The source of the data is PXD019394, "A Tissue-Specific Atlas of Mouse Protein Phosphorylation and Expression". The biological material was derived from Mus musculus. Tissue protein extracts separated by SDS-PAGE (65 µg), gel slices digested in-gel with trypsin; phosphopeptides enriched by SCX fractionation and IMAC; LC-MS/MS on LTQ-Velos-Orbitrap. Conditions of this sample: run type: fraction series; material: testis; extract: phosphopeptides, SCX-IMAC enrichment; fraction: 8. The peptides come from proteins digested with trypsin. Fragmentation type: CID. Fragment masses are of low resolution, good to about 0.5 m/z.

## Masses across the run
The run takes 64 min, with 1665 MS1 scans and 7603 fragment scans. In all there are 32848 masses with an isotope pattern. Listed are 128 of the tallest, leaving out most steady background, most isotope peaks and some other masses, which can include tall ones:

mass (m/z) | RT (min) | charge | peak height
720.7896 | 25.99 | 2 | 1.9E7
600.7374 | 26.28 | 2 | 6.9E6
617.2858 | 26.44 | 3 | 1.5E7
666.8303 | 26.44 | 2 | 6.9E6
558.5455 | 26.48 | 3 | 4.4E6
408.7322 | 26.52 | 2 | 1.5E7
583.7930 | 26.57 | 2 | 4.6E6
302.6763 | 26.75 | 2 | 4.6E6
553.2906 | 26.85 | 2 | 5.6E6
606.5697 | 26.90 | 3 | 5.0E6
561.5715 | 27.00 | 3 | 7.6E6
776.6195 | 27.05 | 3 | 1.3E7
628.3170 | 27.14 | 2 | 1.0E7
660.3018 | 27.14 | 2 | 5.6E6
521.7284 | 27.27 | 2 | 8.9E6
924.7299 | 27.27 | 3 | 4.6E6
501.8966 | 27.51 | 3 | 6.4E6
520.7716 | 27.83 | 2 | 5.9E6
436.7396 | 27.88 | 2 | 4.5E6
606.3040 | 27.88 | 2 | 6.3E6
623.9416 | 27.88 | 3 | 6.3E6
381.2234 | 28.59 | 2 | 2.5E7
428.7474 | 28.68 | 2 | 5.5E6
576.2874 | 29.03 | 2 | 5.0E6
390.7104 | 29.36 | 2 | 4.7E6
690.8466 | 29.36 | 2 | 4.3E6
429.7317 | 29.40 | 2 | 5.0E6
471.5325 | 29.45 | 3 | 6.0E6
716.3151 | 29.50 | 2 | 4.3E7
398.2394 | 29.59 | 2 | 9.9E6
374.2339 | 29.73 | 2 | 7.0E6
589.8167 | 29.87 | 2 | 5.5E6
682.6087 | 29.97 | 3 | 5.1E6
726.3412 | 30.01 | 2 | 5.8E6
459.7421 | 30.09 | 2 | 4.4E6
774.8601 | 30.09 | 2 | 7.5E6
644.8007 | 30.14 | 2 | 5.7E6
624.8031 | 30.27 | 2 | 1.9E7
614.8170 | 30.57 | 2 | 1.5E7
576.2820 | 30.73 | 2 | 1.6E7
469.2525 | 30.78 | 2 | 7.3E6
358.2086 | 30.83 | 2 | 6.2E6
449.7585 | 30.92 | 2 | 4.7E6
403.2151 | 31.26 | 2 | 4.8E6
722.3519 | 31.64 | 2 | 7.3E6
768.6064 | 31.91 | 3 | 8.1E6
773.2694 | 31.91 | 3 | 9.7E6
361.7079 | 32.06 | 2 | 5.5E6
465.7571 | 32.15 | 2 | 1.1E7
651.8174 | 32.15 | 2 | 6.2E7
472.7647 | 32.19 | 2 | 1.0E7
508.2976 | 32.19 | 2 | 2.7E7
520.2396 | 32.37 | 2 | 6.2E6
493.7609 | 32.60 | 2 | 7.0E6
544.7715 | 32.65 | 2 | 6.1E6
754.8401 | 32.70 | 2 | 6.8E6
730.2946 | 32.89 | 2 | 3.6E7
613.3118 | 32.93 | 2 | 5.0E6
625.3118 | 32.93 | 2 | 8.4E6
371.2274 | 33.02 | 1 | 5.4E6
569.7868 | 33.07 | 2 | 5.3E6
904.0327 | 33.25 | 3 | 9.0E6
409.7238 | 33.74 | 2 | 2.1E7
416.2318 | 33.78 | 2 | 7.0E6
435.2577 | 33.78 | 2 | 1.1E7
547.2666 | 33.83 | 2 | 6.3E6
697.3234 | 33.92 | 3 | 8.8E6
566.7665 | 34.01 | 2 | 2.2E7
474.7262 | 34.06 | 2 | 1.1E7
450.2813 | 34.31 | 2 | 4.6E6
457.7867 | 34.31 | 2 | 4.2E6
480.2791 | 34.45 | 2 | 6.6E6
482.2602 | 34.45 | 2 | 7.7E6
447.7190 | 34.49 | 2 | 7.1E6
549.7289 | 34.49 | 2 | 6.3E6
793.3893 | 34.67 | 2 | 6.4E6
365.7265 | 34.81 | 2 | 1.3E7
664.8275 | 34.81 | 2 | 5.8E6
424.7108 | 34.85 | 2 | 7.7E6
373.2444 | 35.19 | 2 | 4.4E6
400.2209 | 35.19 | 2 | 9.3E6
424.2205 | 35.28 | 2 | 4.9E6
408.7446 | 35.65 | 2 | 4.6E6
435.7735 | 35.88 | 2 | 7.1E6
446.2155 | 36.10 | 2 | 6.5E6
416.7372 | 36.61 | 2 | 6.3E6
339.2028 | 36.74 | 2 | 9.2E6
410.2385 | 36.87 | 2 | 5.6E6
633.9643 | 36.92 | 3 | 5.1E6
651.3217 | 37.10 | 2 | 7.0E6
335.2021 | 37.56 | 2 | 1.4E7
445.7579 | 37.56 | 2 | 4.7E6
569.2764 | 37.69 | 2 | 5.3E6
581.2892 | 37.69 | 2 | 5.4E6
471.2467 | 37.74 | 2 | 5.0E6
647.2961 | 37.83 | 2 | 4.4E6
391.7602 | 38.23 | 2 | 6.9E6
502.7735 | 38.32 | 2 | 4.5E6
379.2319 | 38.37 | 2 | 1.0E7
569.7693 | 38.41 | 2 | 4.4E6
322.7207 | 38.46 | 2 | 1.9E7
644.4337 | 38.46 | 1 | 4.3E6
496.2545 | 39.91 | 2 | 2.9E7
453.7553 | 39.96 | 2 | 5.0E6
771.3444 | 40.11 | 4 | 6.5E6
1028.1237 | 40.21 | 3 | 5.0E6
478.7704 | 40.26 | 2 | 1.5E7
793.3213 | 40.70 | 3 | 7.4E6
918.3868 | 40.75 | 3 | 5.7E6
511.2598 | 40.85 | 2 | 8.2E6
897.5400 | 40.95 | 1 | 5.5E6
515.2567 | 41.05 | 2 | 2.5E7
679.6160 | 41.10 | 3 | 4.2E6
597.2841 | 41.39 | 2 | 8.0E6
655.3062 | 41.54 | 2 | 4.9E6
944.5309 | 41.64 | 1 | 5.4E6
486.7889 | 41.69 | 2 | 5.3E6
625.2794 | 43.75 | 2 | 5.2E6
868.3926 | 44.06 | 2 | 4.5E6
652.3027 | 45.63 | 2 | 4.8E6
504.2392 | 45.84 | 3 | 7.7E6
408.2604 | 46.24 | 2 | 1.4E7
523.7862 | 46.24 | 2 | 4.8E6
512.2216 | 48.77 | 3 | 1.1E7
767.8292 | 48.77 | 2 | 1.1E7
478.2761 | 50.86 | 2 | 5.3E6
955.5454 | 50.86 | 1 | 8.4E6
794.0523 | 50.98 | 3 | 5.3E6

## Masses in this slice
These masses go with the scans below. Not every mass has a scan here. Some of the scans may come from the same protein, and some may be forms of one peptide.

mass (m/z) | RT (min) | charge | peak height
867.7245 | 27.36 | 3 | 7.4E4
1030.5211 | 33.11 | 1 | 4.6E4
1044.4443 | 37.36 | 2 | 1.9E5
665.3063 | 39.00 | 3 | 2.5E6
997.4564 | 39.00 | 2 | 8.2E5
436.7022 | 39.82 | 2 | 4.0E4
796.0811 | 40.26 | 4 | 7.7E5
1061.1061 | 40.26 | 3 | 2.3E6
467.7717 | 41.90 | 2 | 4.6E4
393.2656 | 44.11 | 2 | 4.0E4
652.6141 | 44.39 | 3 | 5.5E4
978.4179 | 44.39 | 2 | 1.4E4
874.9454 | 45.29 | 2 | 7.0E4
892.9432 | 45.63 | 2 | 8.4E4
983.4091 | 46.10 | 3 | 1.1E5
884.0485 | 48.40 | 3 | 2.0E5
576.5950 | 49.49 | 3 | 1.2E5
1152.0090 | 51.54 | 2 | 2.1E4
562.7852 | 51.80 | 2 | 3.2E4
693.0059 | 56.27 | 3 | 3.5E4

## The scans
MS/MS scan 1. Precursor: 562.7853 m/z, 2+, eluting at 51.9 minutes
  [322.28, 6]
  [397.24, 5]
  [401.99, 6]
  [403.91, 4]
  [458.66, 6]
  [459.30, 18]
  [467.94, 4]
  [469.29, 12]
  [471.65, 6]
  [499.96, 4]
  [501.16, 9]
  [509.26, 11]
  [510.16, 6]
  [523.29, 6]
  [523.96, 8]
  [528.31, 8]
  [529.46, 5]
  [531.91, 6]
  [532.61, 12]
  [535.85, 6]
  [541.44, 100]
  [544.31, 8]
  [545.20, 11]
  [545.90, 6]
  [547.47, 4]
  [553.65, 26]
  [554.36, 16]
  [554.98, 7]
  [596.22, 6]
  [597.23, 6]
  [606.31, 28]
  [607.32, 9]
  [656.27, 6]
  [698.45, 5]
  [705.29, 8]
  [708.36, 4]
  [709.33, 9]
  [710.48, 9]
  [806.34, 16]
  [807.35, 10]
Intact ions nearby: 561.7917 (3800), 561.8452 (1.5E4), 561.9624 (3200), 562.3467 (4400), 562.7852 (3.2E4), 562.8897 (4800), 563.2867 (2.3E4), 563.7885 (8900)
Sequence: (carb)-FQTVHFFR (confidence 85%)
Identified fragments:
ion	m/z
y2	322.28
y6++	403.91
y3	469.29
b4-H2O	501.16
precursor-H2O++	553.65
y4	606.31
y4 M+1	607.32
b5	656.27
y5	705.29
y6	806.34
y6 M+1	807.35

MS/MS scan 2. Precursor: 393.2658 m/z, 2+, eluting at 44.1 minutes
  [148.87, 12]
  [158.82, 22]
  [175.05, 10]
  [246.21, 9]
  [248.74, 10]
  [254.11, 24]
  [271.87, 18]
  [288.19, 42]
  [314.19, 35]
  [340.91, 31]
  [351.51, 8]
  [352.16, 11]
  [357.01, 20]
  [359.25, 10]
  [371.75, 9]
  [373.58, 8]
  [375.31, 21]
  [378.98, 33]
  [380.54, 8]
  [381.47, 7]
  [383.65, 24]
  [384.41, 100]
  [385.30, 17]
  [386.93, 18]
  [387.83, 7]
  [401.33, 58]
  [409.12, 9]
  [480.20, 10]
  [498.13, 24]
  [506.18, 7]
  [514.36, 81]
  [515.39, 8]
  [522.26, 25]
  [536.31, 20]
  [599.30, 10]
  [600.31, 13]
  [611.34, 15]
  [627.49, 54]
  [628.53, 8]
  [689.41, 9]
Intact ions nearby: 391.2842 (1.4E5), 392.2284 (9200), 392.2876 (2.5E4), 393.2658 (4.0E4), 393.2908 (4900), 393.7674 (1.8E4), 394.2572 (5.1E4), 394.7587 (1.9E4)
Sequence: ASILLIR (confidence 99%)
Identified fragments:
ion	m/z
b2	158.82
y1	175.05
b3-H2O	254.11
y2	288.19
y5++	314.19
precursor-H2O++	384.41
y3	401.33
b5-H2O	480.20
b5	498.13
y4	514.36
y4 M+1	515.39
b6	611.34
y5	627.49
y5 M+1	628.53

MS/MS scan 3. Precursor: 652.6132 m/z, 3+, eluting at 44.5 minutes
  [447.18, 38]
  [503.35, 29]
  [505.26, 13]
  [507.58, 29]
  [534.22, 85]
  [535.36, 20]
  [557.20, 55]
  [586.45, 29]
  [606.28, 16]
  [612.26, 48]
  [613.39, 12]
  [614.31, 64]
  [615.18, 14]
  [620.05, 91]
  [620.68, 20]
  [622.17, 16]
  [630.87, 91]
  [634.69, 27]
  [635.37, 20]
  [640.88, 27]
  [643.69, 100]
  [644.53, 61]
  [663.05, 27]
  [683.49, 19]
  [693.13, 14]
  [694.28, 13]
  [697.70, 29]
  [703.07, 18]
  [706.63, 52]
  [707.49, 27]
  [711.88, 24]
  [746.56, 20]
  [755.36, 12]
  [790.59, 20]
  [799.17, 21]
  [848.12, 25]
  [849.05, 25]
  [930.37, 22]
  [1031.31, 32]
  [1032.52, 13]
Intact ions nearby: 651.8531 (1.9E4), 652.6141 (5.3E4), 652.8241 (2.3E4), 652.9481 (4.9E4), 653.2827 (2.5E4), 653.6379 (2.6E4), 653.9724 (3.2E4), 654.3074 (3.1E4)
Sequence: GGFDS(ph)PFYRDSLSGSQR (confidence 90%); alternatively GGFDSPFYRDS(ph)LSGSQR (confidence 10%)
The peaks do not settle the modification site.
Identified fragments under the best match:
ion	m/z
y4	447.18
y9++	503.35
b9-H3PO4++	505.26
y5	534.22
y5 M+1	535.36
b11-H3PO4++	606.28
precursor-H3PO4+++	620.05
b6	640.88
y12++	706.63
b12++	711.88
b13++	755.36
y13++	790.59
y14++	848.12

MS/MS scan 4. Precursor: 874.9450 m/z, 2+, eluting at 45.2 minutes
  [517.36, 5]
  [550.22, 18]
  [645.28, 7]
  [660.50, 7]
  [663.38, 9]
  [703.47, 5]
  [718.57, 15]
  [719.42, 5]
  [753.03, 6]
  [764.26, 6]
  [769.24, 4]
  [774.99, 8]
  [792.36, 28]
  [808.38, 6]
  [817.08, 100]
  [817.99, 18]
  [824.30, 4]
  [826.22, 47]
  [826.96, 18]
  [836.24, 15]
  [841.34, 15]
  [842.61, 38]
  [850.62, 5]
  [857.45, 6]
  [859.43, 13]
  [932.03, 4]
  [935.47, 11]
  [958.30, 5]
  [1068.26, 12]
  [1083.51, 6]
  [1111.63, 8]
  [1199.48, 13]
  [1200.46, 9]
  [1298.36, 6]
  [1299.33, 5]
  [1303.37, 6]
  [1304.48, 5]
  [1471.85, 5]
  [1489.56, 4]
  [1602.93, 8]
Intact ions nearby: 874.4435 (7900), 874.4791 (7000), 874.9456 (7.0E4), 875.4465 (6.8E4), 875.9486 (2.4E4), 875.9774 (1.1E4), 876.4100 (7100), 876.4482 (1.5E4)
Sequence: TVLHVLES(ph)SQESVLK (confidence 55%); alternatively TVLHVLESS(ph)QESVLK (confidence 40%)
The peaks do not settle the modification site.
Identified fragments under the best match:
ion	m/z
b5	550.22
b6-H2O	645.28
b6	663.38
y6	703.47
y12++	718.57
b14-H3PO4++	753.03
y13++	774.99
b7	792.36
y14++	824.30
precursor-H3PO4++	826.22
y8-H3PO4	859.43
y10	1199.48
b11	1303.37
b11 M+1	1304.48
b13	1489.56

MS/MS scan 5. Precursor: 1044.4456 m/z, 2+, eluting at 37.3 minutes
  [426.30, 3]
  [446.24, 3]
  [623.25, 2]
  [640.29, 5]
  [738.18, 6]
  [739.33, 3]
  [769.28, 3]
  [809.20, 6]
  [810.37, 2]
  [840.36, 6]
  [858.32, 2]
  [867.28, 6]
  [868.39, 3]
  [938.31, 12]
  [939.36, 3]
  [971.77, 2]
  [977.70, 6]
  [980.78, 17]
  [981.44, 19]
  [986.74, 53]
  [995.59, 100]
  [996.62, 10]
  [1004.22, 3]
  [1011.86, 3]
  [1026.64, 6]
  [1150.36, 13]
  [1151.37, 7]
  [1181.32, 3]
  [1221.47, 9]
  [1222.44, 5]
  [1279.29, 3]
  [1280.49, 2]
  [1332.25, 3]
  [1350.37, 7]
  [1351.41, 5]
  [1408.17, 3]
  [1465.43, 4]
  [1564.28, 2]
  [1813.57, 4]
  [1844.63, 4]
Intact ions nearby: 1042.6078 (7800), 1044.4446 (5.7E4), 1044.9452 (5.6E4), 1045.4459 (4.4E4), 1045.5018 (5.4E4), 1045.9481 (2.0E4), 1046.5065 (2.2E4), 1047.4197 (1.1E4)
Sequence: RSS(ph)LVDEAPEDEEFEQK (confidence 50%); alternatively RS(ph)SLVDEAPEDEEFEQK (confidence 45%)
The peaks do not settle the modification site.
Identified fragments under the best match:
ion	m/z
b4-H3PO4	426.30
b5	623.25
b6-H3PO4	640.29
b6	738.18
b6 M+1	739.33
b7-H3PO4	769.28
y6	809.20
y6 M+1	810.37
b8-H3PO4	840.36
b15-H3PO4++	858.32
b7	867.28
b7 M+1	868.39
b8	938.31
b8 M+1	939.36
precursor-H3PO4++	995.59
y9	1150.36
y9 M+1	1151.37
b11-H3PO4	1181.32
y10	1221.47
y10 M+1	1222.44
b11	1279.29
b11 M+1	1280.49
y11	1350.37
y11 M+1	1351.41
y12	1465.43
b15	1813.57
y15	1844.63

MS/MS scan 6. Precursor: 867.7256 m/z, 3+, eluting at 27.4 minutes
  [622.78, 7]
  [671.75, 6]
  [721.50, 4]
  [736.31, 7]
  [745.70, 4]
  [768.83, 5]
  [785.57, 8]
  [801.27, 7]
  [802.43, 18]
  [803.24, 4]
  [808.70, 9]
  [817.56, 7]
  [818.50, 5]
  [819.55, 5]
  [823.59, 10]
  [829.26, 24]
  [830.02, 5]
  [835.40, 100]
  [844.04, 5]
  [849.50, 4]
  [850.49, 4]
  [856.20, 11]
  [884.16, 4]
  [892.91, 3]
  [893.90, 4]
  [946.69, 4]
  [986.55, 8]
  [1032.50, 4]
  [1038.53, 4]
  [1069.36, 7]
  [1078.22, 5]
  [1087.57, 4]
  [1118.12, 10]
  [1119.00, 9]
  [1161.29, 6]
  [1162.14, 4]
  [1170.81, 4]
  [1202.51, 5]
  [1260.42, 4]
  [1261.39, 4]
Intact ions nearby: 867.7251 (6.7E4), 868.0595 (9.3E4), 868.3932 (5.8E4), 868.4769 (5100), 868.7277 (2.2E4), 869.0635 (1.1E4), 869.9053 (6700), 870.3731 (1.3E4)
Sequence: AQS(ph)PS(ph)PKRETVVESQSSQSPSPK (confidence 75%); alternatively AQS(ph)PSPKRET(ph)VVESQSSQSPSPK (confidence 15%)
The peaks do not settle the modification site.
Identified fragments under the best match:
ion	m/z
b13-H3PO4++	736.31
b13++	785.57
b14++	829.26
precursor-H3PO4+++	835.40
b7	856.20
b15++	892.91
y10	1032.50
b19-H3PO4++	1038.53
y20++	1118.12
y12	1260.42

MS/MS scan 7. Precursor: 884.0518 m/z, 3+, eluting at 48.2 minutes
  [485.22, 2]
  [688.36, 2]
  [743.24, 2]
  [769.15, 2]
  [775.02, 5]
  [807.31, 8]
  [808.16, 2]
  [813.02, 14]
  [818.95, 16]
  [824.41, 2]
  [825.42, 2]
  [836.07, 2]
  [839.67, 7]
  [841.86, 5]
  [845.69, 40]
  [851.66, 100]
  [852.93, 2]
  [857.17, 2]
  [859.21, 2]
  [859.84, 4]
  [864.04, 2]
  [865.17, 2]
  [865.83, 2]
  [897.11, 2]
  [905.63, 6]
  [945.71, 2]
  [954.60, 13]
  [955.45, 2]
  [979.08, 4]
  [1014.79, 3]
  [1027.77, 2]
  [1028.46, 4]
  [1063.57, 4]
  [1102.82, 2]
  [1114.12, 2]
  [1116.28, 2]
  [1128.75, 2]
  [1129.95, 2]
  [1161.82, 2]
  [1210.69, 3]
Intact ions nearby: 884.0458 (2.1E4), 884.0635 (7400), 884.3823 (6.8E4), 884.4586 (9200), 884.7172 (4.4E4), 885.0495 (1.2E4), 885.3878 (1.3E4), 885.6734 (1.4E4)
Sequence: TEYMAFPKPFESSS(ph)S(ph)LGAEKQR (confidence 15%); alternatively TEYMAFPKPFES(ph)SSS(ph)LGAEKQR (confidence 15%); alternatively TEYMAFPKPFESS(ph)SS(ph)LGAEKQR (confidence 15%); alternatively TEYMAFPKPFESS(ph)S(ph)SLGAEKQR (confidence 15%)
The peaks do not settle the modification site.
Identified fragments under the best match:
ion	m/z
y20+++	807.31
precursor-H3PO4+++	851.66
y16-H3PO4++	905.63
y16++	954.60
y17-H3PO4++	979.08
y18-H3PO4++	1014.79
y18++	1063.57
y20-H3PO4++	1161.82
y20++	1210.69

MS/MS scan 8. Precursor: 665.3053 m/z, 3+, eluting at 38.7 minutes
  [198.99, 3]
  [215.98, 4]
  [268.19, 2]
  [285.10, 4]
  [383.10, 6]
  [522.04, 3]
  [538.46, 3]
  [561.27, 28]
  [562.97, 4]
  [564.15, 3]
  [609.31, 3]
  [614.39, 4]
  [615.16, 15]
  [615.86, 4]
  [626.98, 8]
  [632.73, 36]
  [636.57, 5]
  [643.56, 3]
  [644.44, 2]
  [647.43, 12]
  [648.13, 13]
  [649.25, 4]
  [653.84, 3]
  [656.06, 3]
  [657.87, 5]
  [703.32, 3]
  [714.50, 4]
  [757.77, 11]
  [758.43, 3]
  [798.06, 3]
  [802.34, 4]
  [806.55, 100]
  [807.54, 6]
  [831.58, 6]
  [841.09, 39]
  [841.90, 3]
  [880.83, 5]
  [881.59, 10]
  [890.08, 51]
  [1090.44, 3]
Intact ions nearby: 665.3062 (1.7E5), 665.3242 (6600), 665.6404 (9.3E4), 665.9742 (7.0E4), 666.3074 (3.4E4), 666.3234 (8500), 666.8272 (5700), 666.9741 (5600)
Sequence: SQS(ph)PSISHC(cam)QVEQLVSK (confidence 99%)
Identified fragments:
ion	m/z
b2-NH3	198.99
b3-H3PO4	285.10
b3	383.10
y15-H3PO4+++	561.27
y10++	614.39
precursor-H3PO4+++	632.73
y11++	657.87
y6	703.32
y12++	714.50
y13++	757.77
y7	802.34
y14++	806.55
y15-H3PO4++	841.09
y15++	890.08
y9	1090.44

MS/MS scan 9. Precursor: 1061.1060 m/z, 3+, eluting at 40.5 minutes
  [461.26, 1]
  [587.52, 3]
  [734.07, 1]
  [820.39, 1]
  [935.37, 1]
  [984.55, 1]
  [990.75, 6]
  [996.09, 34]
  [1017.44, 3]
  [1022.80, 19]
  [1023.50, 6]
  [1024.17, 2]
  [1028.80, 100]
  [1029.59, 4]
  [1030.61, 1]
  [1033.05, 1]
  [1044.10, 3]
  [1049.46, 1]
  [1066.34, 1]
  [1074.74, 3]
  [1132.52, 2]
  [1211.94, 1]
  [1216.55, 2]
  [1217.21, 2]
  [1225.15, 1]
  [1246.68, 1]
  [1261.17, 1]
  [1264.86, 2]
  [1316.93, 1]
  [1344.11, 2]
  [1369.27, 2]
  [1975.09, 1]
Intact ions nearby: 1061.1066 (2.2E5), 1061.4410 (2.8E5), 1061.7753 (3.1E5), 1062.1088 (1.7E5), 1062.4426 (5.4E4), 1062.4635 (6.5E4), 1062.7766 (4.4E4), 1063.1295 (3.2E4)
Sequence: NVRS(ph)DVS(ph)DQEEDEESERC(cam)PVSINLSK (confidence 85%)
Identified fragments:
ion	m/z
y10++	587.52
b7-H3PO4	820.39
b8-H3PO4	935.37
y25-H3PO4+++	990.75
b16-H2O++	996.09
y9	1017.44
y25+++	1022.80
precursor-H3PO4+++	1028.80

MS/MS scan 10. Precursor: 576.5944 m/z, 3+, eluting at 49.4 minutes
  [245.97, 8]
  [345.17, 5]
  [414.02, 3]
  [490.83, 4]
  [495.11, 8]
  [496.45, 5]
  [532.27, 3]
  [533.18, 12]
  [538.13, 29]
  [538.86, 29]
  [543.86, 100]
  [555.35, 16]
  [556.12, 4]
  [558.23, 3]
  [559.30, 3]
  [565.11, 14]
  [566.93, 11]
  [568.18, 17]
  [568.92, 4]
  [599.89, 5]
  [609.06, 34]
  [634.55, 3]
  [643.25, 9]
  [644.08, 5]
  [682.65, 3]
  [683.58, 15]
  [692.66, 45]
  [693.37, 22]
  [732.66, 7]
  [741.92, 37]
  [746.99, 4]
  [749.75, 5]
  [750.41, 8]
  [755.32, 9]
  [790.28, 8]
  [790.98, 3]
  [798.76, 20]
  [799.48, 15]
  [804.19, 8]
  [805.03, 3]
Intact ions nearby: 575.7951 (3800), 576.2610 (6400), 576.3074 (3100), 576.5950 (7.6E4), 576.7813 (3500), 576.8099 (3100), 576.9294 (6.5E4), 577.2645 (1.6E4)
Sequence: MNVS(ph)PQTGWHQLHL (confidence 65%)
Identified fragments:
ion	m/z
b2	245.97
b3	345.17
y8++	496.45
y13+++ or b13+++	533.18
precursor-H3PO4+++	543.86
y10++ or b5	609.06
y11-H3PO4++	643.25
y11++	692.66
y12++	741.92
b13++ or y13++	798.76

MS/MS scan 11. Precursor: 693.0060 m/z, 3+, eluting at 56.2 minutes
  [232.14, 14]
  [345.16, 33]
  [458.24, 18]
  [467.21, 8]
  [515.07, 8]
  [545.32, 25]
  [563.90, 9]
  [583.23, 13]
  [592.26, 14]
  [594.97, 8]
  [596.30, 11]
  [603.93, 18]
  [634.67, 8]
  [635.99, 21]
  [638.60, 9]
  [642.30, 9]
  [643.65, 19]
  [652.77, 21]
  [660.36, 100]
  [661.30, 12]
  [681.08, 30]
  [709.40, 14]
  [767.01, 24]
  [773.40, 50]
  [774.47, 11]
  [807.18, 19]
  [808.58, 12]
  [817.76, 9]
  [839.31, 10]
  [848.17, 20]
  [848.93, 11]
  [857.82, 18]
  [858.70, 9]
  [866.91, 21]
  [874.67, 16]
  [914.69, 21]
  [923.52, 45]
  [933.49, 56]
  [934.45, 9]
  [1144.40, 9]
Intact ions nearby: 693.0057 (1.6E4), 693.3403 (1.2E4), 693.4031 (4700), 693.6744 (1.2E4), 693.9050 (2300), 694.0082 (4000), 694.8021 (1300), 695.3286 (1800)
Sequence: SKS(ph)PTLLSSYC(cam)IDSILGR (confidence 70%); alternatively S(ph)KSPTLLSSYC(cam)IDSILGR (confidence 15%); alternatively SKSPT(ph)LLSSYC(cam)IDSILGR (confidence 10%)
The peaks do not settle the modification site.
Identified fragments under the best match:
ion	m/z
y2	232.14
y3	345.16
y4	458.24
y8++	467.21
y5	545.32
b10-H2O++	563.90
y10++	592.26
b6-H3PO4	596.30
b11-H3PO4++	603.93
y11++	635.99
y6-H2O	642.30
b11++	652.77
b7-H3PO4 or b12++	709.40
b13++	767.01
y7	773.40
y7 M+1	774.47
y15++	848.17
b15-H2O++	857.82
b15++	866.91
b16-H3PO4++	874.67
b16++	923.52
y8	933.49
y8 M+1	934.45
b10	1144.40

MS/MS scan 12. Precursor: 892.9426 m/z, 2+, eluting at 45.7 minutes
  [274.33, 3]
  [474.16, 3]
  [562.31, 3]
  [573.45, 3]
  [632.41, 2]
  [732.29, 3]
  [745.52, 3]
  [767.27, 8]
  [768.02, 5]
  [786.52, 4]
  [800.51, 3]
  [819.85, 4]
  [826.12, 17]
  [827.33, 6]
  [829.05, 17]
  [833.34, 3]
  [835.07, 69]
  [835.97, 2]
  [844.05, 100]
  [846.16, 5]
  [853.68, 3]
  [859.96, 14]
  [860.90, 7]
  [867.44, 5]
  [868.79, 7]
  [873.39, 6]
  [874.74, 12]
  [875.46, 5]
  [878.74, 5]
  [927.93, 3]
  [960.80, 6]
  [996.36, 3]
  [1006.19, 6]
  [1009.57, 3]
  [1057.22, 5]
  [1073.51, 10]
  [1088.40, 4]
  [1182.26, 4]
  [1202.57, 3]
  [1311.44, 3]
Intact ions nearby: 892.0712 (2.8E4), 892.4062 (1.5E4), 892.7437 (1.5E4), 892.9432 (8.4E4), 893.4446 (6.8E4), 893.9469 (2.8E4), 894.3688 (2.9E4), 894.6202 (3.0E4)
Sequence: KSS(ph)SLESLQTAVAEVR (confidence 35%); alternatively KSSS(ph)LESLQTAVAEVR (confidence 35%); alternatively KS(ph)SSLESLQTAVAEVR (confidence 20%); alternatively KSSSLES(ph)LQTAVAEVR (confidence 10%)
The peaks do not settle the modification site.
Identified fragments under the best match:
ion	m/z
y2	274.33
y4	474.16
y5	573.45
y7	745.52
y15++	829.05
precursor-H3PO4++	844.05
y8	873.39
y10	1073.51
y11	1202.57
b12	1311.44

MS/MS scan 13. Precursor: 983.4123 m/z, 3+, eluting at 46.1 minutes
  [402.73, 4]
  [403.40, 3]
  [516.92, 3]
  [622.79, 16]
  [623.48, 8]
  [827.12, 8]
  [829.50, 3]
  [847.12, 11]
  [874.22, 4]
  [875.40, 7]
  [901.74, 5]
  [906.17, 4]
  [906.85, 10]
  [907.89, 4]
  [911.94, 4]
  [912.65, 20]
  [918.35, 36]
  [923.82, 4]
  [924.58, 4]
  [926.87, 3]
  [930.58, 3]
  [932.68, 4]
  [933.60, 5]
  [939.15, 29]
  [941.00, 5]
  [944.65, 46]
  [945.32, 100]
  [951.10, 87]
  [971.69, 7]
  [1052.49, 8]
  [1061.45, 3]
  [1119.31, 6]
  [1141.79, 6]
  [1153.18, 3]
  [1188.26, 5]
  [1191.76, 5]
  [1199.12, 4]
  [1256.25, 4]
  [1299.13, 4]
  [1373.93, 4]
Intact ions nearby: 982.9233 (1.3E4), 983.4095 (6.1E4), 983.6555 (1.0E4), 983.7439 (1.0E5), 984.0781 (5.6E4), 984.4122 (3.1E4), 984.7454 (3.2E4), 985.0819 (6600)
Sequence: TEARSS(ph)DEENGPPSS(ph)PDLDRIAASMR (confidence 30%); alternatively TEARS(ph)SDEENGPPSS(ph)PDLDRIAASMR (confidence 25%); alternatively T(ph)EARSSDEENGPPSS(ph)PDLDRIAASMR (confidence 15%); alternatively TEARSS(ph)DEENGPPS(ph)SPDLDRIAASMR (confidence 5%)
The peaks do not settle the modification site.
Identified fragments under the best match:
ion	m/z
y7++	402.73
y9++	516.92
y11++	622.79
y15++	847.12
y16++	875.40
y24+++	906.85
y17++	932.68
b8-NH3	939.15
precursor-H3PO4+++	951.10
y19-H2O++	1052.49
y19++	1061.45
y20++	1119.31
b11	1256.25

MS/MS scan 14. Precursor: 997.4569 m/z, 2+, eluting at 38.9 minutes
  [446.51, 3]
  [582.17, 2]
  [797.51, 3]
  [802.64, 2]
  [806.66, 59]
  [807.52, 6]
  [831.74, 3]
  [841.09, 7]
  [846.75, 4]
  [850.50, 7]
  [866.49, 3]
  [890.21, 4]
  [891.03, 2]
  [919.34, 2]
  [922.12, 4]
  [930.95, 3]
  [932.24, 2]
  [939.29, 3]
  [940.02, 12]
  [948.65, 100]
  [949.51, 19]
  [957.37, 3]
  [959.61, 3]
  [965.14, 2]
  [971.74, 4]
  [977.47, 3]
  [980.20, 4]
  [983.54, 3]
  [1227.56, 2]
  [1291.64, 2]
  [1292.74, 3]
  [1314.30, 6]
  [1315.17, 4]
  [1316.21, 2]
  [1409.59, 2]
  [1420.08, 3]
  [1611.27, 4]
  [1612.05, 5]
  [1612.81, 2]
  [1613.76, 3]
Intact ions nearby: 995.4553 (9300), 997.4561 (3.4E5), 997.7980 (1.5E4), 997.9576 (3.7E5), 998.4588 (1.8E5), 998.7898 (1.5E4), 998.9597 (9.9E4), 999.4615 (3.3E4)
Sequence: SQS(ph)PSISHC(cam)QVEQLVSK (confidence 90%)
Identified fragments:
ion	m/z
y4	446.51
y7	802.64
y14++ or b8-H3PO4	806.66
y15-H3PO4++	841.09
y15++	890.21
precursor-H3PO4++	948.65
b11	1291.64
y14	1612.05

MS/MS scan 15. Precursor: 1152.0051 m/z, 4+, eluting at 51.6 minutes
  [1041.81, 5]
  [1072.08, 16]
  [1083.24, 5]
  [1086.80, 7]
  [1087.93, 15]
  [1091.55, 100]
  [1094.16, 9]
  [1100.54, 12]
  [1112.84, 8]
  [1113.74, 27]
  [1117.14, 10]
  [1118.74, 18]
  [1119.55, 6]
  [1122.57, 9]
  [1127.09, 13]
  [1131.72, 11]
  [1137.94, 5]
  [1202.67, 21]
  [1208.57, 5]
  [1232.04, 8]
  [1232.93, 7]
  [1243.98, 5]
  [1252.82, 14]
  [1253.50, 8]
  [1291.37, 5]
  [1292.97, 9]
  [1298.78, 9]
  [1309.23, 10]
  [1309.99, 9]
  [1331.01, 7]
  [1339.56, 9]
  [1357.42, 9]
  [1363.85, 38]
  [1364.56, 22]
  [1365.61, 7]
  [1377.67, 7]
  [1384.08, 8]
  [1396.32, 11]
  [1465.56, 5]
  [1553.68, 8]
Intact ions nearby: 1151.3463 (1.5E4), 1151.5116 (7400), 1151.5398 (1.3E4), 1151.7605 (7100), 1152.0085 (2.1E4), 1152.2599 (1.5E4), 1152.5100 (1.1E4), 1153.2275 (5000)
Sequence: unassigned

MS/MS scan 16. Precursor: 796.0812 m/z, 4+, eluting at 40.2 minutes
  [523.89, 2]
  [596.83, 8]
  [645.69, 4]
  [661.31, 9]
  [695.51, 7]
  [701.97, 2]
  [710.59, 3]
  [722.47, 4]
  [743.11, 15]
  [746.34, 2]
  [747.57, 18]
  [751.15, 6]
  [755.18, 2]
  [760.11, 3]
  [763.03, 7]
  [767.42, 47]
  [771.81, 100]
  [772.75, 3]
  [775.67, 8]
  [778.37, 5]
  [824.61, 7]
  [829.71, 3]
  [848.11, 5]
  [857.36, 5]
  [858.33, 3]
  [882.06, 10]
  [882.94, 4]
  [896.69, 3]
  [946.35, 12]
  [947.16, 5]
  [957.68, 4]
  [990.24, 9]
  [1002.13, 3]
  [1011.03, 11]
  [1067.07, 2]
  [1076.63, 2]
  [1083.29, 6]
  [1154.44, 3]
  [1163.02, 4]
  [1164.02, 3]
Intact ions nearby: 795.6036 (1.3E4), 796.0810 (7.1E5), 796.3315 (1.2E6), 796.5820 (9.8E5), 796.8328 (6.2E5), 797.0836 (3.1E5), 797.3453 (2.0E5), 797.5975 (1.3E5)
Sequence: NVRS(ph)DVS(ph)DQEEDEESERC(cam)PVSINLSK (confidence 90%)
Identified fragments:
ion	m/z
b10-H3PO4++	596.83
y6	661.31
b6	751.15
b12++	767.42
precursor-H3PO4++++	771.81
b18+++	775.67
y8	857.36
y8 M+1	858.33
y15++	882.06
b14++	896.69
y16++	946.35
y24+++	990.24
y17++	1011.03

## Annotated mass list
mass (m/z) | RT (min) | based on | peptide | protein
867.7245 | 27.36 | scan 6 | AQS(ph)PS(ph)PKRETVVESQSSQSPSPK (site uncertain) | Scaf11
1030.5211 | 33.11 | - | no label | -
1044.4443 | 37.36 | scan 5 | RSS(ph)LVDEAPEDEEFEQK (site uncertain) | Pcm1
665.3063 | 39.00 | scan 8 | SQS(ph)PSISHC(cam)QVEQLVSK | Hormad1
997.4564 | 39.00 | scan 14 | SQS(ph)PSISHC(cam)QVEQLVSK | Hormad1
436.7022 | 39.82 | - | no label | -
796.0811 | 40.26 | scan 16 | NVRS(ph)DVS(ph)DQEEDEESERC(cam)PVSINLSK | Pcm1
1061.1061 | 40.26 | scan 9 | NVRS(ph)DVS(ph)DQEEDEESERC(cam)PVSINLSK | Pcm1
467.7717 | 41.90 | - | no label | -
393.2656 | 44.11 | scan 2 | ASILLIR | Hormad1
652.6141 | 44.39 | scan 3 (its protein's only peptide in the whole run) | GGFDS(ph)PFYRDSLSGSQR (site uncertain) | Tsc1 (rests on one peptide)
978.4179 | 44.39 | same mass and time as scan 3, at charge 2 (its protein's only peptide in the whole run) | GGFDS(ph)PFYRDSLSGSQR (site uncertain) | Tsc1 (rests on one peptide)
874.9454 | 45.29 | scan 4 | TVLHVLES(ph)SQESVLK (site uncertain) | Hormad1
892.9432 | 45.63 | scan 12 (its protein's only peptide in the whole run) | KSS(ph)SLESLQTAVAEVR (site uncertain) | Pard3b (rests on one peptide)
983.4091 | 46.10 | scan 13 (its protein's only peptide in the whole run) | TEARSS(ph)DEENGPPSS(ph)PDLDRIAASMR (only a guess) | Akt1s1, if the peptide is right (rests on one peptide)
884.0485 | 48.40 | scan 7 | TEYMAFPKPFESSS(ph)S(ph)LGAEKQR (only a guess) | Pcm1, if the peptide is right
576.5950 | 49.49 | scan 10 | MNVS(ph)PQTGWHQLHL (uncertain) | Meaf6, if the peptide is right
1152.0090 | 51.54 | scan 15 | no label | -
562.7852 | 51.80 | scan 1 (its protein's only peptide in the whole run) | (carb)-FQTVHFFR | Glod4 (rests on one peptide)
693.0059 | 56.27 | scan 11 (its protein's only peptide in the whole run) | SKS(ph)PTLLSSYC(cam)IDSILGR (site uncertain) | Arx (rests on one peptide)

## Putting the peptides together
- Scans 2, 4, 8 and 14: 3 peptides of HORMA domain-containing protein 1 (Hormad1, Q9D5T7). These scans cover residues 150-156, 305-321 and 367-381 of its 392 residues.
- Scans 5, 9 and 16: 2 peptides of Pericentriolar material 1 protein (Pcm1, Q9R0L6). These scans cover residues 643-659 and 1763-1788 of its 2025 residues. Scan 7 may belong here too.